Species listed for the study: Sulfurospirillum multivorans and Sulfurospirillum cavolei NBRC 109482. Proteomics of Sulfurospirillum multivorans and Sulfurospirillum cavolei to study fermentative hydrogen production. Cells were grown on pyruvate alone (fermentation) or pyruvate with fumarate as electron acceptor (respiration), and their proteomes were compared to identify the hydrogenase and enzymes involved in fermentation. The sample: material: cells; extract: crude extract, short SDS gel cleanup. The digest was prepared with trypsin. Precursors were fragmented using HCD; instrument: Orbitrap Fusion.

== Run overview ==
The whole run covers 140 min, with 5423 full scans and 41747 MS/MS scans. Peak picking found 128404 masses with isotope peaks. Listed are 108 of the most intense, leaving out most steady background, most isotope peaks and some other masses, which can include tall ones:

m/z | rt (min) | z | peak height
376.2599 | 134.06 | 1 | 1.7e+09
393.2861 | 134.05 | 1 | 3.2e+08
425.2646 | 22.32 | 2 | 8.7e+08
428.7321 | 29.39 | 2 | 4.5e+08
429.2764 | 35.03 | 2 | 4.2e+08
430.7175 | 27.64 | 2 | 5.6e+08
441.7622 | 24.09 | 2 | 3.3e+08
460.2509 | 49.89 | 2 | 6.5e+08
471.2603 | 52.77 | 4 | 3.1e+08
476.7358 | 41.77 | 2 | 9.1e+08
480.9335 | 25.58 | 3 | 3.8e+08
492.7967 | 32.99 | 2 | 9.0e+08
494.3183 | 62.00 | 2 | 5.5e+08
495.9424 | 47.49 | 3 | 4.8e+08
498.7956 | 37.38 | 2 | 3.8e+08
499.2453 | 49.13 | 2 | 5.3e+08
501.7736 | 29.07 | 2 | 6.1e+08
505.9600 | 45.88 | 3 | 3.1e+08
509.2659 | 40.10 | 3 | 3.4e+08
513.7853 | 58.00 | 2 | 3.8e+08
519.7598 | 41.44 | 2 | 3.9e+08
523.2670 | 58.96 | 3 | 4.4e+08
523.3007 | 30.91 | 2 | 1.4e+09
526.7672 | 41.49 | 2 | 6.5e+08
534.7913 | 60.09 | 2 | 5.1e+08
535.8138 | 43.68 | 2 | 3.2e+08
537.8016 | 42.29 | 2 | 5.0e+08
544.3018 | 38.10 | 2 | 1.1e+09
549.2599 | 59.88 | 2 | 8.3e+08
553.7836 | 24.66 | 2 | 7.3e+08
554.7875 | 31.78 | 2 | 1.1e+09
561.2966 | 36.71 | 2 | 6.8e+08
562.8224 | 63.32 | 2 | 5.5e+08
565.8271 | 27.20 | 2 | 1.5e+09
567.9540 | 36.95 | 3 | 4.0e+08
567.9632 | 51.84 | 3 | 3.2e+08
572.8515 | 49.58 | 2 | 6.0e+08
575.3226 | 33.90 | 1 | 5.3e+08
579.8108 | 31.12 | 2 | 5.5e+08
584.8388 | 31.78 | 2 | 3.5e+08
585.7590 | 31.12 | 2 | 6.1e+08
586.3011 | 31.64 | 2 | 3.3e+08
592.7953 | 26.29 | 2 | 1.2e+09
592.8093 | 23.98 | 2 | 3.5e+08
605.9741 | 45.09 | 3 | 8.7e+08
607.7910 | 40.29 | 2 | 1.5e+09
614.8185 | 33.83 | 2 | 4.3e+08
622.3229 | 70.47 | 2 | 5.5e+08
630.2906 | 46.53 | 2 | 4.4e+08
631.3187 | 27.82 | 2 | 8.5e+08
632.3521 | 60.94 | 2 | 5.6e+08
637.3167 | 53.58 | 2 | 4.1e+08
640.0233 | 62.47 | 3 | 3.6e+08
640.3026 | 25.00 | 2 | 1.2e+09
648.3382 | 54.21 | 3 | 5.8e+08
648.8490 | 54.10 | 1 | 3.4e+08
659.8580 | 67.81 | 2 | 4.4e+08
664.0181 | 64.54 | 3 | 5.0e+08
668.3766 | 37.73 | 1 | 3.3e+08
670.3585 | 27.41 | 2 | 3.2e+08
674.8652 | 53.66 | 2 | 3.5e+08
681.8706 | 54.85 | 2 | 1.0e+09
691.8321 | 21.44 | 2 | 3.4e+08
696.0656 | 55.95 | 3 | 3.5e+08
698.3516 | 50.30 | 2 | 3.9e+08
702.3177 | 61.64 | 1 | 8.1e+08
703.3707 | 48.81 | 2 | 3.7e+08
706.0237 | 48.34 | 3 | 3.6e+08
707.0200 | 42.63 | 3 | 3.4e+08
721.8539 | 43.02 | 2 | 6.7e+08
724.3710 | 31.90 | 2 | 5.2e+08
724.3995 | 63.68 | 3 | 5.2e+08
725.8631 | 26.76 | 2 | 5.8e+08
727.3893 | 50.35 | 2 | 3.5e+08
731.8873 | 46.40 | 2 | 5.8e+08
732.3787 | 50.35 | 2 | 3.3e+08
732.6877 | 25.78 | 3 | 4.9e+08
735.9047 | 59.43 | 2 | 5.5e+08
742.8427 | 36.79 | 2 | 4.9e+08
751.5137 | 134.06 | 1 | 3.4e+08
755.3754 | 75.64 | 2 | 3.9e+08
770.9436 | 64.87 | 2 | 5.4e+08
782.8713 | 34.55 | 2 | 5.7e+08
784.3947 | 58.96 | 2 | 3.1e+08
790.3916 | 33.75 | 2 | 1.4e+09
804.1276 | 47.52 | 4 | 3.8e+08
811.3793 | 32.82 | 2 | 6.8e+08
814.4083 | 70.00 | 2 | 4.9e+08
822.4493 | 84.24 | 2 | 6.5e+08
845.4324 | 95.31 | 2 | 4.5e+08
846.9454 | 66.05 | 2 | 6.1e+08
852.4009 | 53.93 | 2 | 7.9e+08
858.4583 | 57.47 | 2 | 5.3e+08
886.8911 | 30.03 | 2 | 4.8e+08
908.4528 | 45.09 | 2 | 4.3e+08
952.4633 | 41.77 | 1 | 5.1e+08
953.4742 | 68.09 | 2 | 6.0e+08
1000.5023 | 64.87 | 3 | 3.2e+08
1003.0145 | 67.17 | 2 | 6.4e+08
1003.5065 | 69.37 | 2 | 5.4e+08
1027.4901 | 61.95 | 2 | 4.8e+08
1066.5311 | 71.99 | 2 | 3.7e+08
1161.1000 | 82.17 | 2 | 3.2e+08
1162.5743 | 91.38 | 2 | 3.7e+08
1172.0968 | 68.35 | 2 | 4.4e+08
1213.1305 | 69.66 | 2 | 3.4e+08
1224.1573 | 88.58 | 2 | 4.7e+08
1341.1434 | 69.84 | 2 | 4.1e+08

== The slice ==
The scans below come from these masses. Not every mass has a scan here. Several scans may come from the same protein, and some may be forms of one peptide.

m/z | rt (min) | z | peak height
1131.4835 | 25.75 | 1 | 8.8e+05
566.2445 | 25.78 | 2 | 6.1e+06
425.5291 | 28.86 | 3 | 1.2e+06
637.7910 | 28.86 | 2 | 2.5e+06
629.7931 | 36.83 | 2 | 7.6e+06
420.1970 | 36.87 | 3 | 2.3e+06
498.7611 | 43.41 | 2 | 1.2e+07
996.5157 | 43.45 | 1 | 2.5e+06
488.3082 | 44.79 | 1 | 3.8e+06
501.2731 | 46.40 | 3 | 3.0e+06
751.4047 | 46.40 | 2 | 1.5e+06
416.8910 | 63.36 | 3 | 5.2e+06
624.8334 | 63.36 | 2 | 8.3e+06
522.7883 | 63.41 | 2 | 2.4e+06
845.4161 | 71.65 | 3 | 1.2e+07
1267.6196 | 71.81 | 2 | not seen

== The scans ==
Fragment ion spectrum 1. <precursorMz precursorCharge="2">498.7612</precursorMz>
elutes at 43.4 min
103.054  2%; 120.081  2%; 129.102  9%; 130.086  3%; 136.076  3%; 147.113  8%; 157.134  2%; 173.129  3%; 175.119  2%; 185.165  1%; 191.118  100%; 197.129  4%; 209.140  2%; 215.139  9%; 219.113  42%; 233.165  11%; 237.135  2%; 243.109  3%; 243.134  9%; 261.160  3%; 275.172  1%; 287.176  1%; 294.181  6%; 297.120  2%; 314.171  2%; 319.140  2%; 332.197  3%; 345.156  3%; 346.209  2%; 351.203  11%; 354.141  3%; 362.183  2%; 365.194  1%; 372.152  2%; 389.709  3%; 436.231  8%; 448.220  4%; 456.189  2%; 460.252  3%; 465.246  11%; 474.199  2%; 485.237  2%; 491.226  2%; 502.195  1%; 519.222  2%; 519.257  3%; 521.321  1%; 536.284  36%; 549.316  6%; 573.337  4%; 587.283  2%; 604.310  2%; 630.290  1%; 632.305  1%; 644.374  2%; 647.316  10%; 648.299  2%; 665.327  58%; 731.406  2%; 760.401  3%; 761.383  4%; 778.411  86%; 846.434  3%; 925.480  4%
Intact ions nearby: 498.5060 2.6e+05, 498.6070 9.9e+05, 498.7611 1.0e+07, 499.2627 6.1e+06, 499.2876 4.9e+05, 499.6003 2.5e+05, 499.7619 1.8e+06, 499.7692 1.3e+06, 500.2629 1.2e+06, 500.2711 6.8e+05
Fragment assignments: 147.113 y1+; 294.181 y2+; 351.203 y3+; 465.246 y4+; 536.284 y5+; 665.327 y6+; 778.411 y7+; 389.709 y7++; 925.480 y8+; 219.113 b2+; 332.197 b3+; 129.102 y1-H2O+; 130.086 y1-NH3+; 448.220 y4-NH3+; 519.257 y5-NH3+; 647.316 y6-H2O+; 648.299 y6-NH3+; 760.401 y7-H2O+; 761.383 y7-NH3+; 191.118 a2+; 215.139 internal LE-CO; 233.165 internal FL-CO; 243.109 internal ANG; 243.134 internal LE; 261.160 internal FL; 314.171 internal LEA; 319.140 internal NGF; 372.152 internal EANG; 120.081 Imm-F
Call: AFLEANGFK
P(correct): 99%
Protein: Periplasmic protein (SMUL_0841, A0AA86AKW7)

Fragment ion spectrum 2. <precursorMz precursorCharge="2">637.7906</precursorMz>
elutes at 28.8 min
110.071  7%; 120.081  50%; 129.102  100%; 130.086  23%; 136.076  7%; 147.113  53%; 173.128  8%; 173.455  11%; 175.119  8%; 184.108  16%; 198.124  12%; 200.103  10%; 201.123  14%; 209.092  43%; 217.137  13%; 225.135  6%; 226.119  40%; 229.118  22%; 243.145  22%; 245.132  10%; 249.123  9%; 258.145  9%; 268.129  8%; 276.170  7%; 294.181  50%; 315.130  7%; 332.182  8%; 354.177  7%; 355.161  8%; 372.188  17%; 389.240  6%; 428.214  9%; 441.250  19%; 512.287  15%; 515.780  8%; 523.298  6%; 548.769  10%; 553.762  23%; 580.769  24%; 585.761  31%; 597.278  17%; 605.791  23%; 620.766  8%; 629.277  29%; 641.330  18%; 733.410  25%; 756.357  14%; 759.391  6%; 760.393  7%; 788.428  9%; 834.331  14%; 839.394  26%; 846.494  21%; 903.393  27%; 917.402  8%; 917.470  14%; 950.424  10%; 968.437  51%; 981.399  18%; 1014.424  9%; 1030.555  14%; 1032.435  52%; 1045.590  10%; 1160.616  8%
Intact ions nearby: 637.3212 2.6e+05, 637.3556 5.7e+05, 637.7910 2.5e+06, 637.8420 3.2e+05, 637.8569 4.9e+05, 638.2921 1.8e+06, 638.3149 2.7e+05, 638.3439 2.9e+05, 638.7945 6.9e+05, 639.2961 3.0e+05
Fragment assignments: 147.113 y1+; 294.181 y2+; 441.250 y3+; 512.287 y4+; 641.330 y5+; 756.357 y6+; 903.393 y7+; 1032.435 y8+; 580.769 y9++; 243.145 b2+; 372.188 b3+; 834.331 b7+; 981.399 b8+; 129.102 y1-H2O+; 130.086 y1-NH3+; 276.170 y2-H2O+; 839.394 y7-CH4SO+; 968.437 y8-CH4SO+; 1014.424 y8-H2O+; 548.769 y9-CH4SO++; 225.135 b2-H2O+; 226.119 b2-NH3+; 354.177 b3-H2O+; 355.161 b3-NH3+; 917.402 b8-CH4SO+; 605.791 p-CH4SO++; 629.277 p-NH3++; 258.145 internal KE; 120.081 Imm-F
Call: NKEM[Oxidation]DEAFFK
P(correct): 99%
Protein: Periplasmic protein (SMUL_0841, A0AA86AKW7)

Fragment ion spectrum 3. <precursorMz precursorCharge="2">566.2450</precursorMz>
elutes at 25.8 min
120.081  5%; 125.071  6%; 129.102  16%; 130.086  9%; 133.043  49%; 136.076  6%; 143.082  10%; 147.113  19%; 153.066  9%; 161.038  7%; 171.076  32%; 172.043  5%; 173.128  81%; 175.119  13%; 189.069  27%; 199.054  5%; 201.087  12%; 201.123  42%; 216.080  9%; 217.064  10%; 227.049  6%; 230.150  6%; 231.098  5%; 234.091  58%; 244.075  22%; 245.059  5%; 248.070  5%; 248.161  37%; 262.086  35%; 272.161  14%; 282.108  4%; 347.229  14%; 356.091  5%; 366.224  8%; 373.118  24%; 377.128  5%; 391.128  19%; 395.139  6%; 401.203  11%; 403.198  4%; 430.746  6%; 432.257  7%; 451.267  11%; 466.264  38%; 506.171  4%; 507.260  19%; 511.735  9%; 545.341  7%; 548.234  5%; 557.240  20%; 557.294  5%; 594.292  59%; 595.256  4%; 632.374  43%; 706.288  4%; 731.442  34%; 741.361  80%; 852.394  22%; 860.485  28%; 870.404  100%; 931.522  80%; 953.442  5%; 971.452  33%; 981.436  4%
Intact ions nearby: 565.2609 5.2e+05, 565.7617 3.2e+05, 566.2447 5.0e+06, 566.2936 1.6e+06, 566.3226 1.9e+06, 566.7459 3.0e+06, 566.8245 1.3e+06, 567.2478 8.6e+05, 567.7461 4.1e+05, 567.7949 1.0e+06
Fragment assignments: 147.113 y1+; 248.161 y2+; 347.229 y3+; 507.260 y4+; 594.292 y5+; 741.361 y6+; 870.404 y7+; 971.452 y8+; 262.086 b2+; 391.128 b3+; 129.102 y1-H2O+; 130.086 y1-NH3+; 230.150 y2-H2O+; 852.394 y7-H2O+; 953.442 y8-H2O+; 244.075 b2-H2O+; 373.118 b3-H2O+; 133.043 a1+; 234.091 a2+; 557.240 p-H2O++; 173.128 internal VT-CO; 201.123 internal VT; 231.098 internal TE; 248.070 internal SC[Carbamidomethyl]; 377.128 internal FSC[Carbamidomethyl]-H2O; 395.139 internal FSC[Carbamidomethyl]; 120.081 Imm-F
Call: C[Carbamidomethyl]TEFSC[Carbamidomethyl]VTK
P(correct): 99%
Protein: Periplasmic protein (SMUL_0841, A0AA86AKW7)

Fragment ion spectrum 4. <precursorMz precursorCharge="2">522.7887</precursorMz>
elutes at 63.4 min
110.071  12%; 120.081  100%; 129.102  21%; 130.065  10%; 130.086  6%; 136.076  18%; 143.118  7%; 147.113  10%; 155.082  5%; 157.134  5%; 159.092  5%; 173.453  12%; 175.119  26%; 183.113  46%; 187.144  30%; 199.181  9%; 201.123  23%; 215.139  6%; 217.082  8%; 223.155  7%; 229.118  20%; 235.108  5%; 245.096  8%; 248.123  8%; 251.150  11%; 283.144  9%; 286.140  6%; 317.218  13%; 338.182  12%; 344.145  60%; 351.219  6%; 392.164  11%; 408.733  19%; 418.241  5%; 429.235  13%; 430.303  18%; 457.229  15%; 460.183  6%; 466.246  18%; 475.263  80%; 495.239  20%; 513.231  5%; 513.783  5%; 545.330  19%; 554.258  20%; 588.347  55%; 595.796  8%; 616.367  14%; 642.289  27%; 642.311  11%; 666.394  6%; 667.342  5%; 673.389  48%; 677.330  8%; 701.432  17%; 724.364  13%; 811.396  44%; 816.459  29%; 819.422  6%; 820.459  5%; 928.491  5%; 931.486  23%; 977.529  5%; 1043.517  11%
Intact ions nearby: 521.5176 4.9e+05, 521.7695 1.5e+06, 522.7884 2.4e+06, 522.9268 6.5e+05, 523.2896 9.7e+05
Fragment assignments: 175.119 y1+; 418.241 y3+; 475.263 y4+; 588.347 y5+; 701.432 y6+; 351.219 y6++; 816.459 y7+; 408.733 y7++; 931.486 y8+; 466.246 y8++; 229.118 b2+; 344.145 b3+; 457.229 b4+; 201.123 a2+; 429.235 a4+; 513.783 p-H2O++
Call: LDDLIGKDR
P(correct): 99%
Protein: Periplasmic protein (SMUL_0841, A0AA86AKW7)

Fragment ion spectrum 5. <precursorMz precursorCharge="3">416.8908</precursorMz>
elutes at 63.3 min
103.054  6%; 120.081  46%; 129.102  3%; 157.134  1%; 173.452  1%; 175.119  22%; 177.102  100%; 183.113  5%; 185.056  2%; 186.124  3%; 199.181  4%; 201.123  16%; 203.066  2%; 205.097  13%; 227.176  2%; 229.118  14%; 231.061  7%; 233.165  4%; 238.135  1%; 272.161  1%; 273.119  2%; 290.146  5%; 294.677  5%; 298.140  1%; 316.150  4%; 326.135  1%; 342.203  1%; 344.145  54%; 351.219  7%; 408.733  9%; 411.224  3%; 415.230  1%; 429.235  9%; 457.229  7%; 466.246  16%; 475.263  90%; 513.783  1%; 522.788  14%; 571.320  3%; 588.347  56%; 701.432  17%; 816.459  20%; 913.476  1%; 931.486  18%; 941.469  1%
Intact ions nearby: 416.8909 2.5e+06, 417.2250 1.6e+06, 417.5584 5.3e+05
Compared with scan 4, the neutral mass is about 204.09 Da heavier. The peaks in common include that scan's y4+, y5+, y6+, y6++, y7+, y7++, y8+ and y8++.
Fragment assignments: 175.119 y1+; 290.146 y2+; 475.263 y4+; 238.135 y4++; 588.347 y5+; 294.677 y5++; 701.432 y6+; 351.219 y6++; 816.459 y7+; 408.733 y7++; 931.486 y8+; 466.246 y8++; 522.788 y9++; 205.097 b2+; 273.119 y2-NH3+; 571.320 y5-NH3+; 913.476 y8-H2O+; 513.783 y9-H2O++; 177.102 a2+; 186.124 internal GK; 199.181 internal LI-CO; 201.123 internal LD-CO; 203.066 internal DD-CO; 227.176 internal LI; 229.118 internal LD; 231.061 internal DD; 342.203 internal DLI; 344.145 internal LDD; 457.229 internal LDDL; 120.081 Imm-F
Call: GFLDDLIGKDR
P(correct): 99%
Protein: Periplasmic protein (SMUL_0841, A0AA86AKW7)

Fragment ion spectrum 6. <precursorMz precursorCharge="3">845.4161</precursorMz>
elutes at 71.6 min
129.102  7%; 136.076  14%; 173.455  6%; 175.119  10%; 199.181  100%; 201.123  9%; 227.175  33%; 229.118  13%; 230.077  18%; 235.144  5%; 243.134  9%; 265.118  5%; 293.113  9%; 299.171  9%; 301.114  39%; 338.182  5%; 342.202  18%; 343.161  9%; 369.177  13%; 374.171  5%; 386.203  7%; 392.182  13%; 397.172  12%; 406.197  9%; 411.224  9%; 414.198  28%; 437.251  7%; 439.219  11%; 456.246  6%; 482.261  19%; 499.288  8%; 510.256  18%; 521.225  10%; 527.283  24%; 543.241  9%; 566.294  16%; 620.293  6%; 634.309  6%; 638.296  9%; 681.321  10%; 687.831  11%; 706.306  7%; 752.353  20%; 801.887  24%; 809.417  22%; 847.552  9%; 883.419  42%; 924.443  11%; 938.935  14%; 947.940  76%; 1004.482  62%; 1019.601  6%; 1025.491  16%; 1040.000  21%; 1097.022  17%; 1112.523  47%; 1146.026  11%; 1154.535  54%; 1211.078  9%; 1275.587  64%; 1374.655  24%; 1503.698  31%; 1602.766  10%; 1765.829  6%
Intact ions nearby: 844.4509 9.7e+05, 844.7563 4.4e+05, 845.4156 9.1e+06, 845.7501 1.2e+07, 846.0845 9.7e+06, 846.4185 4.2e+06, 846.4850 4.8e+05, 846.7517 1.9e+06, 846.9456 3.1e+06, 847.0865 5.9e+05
Fragment assignments: 175.119 y1+; 338.182 y2+; 437.251 y3+; 566.294 y4+; 681.321 y5+; 809.417 y6+; 924.443 y7+; 1025.491 y8+; 1112.523 y9+; 1275.587 y10+; 638.296 y10++; 1374.655 y11+; 687.831 y11++; 1503.698 y12+; 752.353 y12++; 1602.766 y13+; 801.887 y13++; 1765.829 y14+; 883.419 y14++; 947.940 y15++; 1004.482 y16++; 1040.000 y17++; 1097.022 y18++; 1154.535 y19++; 1211.078 y20++; 227.175 b2+; 342.202 b3+; 456.246 b4+; 527.283 b5+; 938.935 y15-H2O++; 1146.026 y19-NH3++; 439.219 b4-NH3+; 510.256 b5-NH3+; 199.181 a2+; 499.288 a5+; 201.123 internal LD-CO; 229.118 internal LD; 230.077 internal DN; 243.134 internal IE; 265.118 internal EY-CO; 293.113 internal EY; 299.171 internal NAI; 301.114 internal DNA; 343.161 internal LDN; 374.171 internal EYV-H2O; 392.182 internal EYV; 406.197 internal IEY; 414.198 internal LDNA; 521.225 internal EYVE; 136.076 Imm-Y
Call: LLDNAIEYVEVYSTDKDEVYR
P(correct): 99%
Protein: Periplasmic protein (SMUL_0841, A0AA86AKW7)

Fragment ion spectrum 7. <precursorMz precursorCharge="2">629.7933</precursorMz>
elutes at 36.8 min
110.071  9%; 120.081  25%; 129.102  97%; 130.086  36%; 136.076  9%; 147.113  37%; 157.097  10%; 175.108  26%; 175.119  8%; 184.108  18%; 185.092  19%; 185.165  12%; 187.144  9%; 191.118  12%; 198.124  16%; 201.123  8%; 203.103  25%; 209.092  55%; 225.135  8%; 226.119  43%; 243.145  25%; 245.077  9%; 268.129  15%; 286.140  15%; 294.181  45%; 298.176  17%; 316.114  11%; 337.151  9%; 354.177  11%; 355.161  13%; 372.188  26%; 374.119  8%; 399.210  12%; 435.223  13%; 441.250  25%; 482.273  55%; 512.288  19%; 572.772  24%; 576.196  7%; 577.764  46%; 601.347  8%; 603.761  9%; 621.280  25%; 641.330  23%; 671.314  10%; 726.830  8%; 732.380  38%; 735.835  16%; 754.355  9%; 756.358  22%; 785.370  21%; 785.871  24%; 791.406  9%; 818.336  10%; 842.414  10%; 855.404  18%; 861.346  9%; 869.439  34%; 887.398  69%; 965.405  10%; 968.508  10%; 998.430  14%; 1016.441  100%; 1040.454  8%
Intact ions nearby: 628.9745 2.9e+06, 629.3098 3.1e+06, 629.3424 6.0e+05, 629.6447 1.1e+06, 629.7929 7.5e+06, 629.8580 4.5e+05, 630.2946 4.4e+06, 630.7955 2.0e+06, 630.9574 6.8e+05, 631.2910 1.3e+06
Against scan 2, this peptide measures about 15.99 Da lighter. Shared peaks include that scan's b2+, b3+, y1+, y2+, y3+, y4+, y5+ and y6+. Shifted by that mass, divided by the ion's charge: that scan's b7+ to 818.336, b8+ to 965.405, y7+ to 887.398, y8+ to 1016.441, y9++ to 572.772.
Fragment assignments: 147.113 y1+; 294.181 y2+; 441.250 y3+; 512.288 y4+; 641.330 y5+; 756.358 y6+; 887.398 y7+; 1016.441 y8+; 572.772 y9++; 243.145 b2+; 372.188 b3+; 818.336 b7+; 965.405 b8+; 129.102 y1-H2O+; 130.086 y1-NH3+; 998.430 y8-H2O+; 225.135 b2-H2O+; 226.119 b2-NH3+; 354.177 b3-H2O+; 355.161 b3-NH3+; 621.280 p-NH3++; 245.077 internal DE; 316.114 internal DEA; 120.081 Imm-F
Call: NKEMDEAFFK
P(correct): 99%
Protein: Periplasmic protein (SMUL_0841, A0AA86AKW7)

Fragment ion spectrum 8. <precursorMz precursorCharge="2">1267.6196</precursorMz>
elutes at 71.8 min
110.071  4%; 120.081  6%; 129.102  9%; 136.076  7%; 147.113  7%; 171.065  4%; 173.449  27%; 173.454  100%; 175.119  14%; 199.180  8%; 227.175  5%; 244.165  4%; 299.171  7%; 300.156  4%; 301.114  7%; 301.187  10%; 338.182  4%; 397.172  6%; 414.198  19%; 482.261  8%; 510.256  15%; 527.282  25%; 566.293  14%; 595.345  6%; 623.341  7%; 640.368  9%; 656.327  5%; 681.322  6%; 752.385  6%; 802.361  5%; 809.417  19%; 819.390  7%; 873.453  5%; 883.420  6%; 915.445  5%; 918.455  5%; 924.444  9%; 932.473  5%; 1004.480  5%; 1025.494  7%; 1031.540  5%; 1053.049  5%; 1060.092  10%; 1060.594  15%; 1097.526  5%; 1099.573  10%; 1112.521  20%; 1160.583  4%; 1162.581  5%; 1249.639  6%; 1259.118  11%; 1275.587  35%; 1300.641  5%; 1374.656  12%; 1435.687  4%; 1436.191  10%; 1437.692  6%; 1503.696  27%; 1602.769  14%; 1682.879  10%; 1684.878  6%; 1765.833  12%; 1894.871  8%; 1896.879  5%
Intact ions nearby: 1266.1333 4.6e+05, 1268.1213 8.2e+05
The same neutral mass as scan 6, in a different charge state and at about the same time. Shared peaks include that scan's y9+, y10+, y11+, y12+, y13+, y14+, y14++ and y16++.
Fragment assignments: 175.119 y1+; 338.182 y2+; 566.293 y4+; 681.322 y5+; 809.417 y6+; 924.444 y7+; 1025.494 y8+; 1112.521 y9+; 1275.587 y10+; 1374.656 y11+; 1503.696 y12+; 1602.769 y13+; 1765.833 y14+; 883.420 y14++; 1894.871 y15+; 1004.480 y16++; 227.175 b2+; 527.282 b5+; 640.368 b6+; 932.473 b8+; 1031.540 b9+; 1160.583 b10+; 510.256 b5-NH3+; 623.341 b6-NH3+; 752.385 b7-NH3+; 915.445 b8-NH3+; 918.455 b16-H2O++; 199.180 a2+; 299.171 internal NAI; 301.114 internal DNA; 414.198 internal LDNA; 136.076 Imm-Y
Call: LLDNAIEYVEVYSTDKDEVYR
P(correct): 99%
Protein: Periplasmic protein (SMUL_0841, A0AA86AKW7)

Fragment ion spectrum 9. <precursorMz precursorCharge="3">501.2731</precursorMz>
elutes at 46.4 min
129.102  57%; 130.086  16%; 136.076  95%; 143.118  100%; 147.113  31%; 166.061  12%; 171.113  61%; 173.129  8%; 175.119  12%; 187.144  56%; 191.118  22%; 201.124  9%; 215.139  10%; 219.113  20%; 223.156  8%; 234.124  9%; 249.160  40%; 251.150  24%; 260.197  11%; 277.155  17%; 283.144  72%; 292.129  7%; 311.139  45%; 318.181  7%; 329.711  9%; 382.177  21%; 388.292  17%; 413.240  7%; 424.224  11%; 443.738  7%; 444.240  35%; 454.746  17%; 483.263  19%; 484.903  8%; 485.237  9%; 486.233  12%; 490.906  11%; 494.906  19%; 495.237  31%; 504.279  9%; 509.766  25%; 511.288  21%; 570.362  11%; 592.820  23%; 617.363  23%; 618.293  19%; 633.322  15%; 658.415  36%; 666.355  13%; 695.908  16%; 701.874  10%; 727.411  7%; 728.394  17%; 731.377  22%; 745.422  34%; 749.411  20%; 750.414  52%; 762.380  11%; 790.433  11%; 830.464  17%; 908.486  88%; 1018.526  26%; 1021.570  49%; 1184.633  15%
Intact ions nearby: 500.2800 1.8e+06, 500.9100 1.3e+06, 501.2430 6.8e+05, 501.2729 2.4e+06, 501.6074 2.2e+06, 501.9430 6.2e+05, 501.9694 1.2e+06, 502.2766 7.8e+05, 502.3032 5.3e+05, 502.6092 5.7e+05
Fragment assignments: 147.113 y1+; 260.197 y2+; 388.292 y3+; 617.363 y5+; 745.422 y6+; 908.486 y7+; 454.746 y7++; 1021.570 y8+; 511.288 y8++; 1184.633 y9+; 592.820 y9++; 666.355 y10++; 701.874 y11++; 171.113 b2+; 318.181 b3+; 129.102 y1-H2O+; 130.086 y1-NH3+; 727.411 y6-H2O+; 728.394 y6-NH3+; 143.118 a2+; 191.118 internal AF-CO; 219.113 internal AF; 249.160 internal YL-CO; 277.155 internal YL; 283.144 internal FY-CO; 292.129 internal YQ; 311.139 internal FY; 382.177 internal AFY; 424.224 internal FYL; 486.233 internal QNDK; 136.076 Imm-Y
Call: VAFYLYQNDKLK
P(correct): 99%
Protein: Periplasmic protein (SMUL_0841, A0AA86AKW7)

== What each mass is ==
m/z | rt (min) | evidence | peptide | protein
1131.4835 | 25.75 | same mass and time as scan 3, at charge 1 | C[Carbamidomethyl]TEFSC[Carbamidomethyl]VTK | Periplasmic protein (A0AA86AKW7)
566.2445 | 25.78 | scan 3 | C[Carbamidomethyl]TEFSC[Carbamidomethyl]VTK | Periplasmic protein (A0AA86AKW7)
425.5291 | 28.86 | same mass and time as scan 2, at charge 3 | NKEM[Oxidation]DEAFFK | Periplasmic protein (A0AA86AKW7)
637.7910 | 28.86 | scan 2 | NKEM[Oxidation]DEAFFK | Periplasmic protein (A0AA86AKW7)
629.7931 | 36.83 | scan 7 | NKEMDEAFFK | Periplasmic protein (A0AA86AKW7)
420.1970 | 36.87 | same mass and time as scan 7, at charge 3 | NKEMDEAFFK | Periplasmic protein (A0AA86AKW7)
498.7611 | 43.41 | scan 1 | AFLEANGFK | Periplasmic protein (A0AA86AKW7)
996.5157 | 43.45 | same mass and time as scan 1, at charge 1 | AFLEANGFK | Periplasmic protein (A0AA86AKW7)
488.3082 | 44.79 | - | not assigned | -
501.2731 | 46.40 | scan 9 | VAFYLYQNDKLK | Periplasmic protein (A0AA86AKW7)
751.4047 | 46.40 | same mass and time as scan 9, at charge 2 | VAFYLYQNDKLK | Periplasmic protein (A0AA86AKW7)
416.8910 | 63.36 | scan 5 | GFLDDLIGKDR | Periplasmic protein (A0AA86AKW7)
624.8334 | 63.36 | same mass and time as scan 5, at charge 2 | GFLDDLIGKDR | Periplasmic protein (A0AA86AKW7)
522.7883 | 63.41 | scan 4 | LDDLIGKDR | Periplasmic protein (A0AA86AKW7)
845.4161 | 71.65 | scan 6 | LLDNAIEYVEVYSTDKDEVYR | Periplasmic protein (A0AA86AKW7)
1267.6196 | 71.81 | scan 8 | LLDNAIEYVEVYSTDKDEVYR | Periplasmic protein (A0AA86AKW7)

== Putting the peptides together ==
- Scans 1, 2, 3, 4, 5, 6, 7, 8 and 9: 7 peptides of Periplasmic protein (SMUL_0841, A0AA86AKW7). These scans cover residues 19-47 and 56-98 of its 159 residues.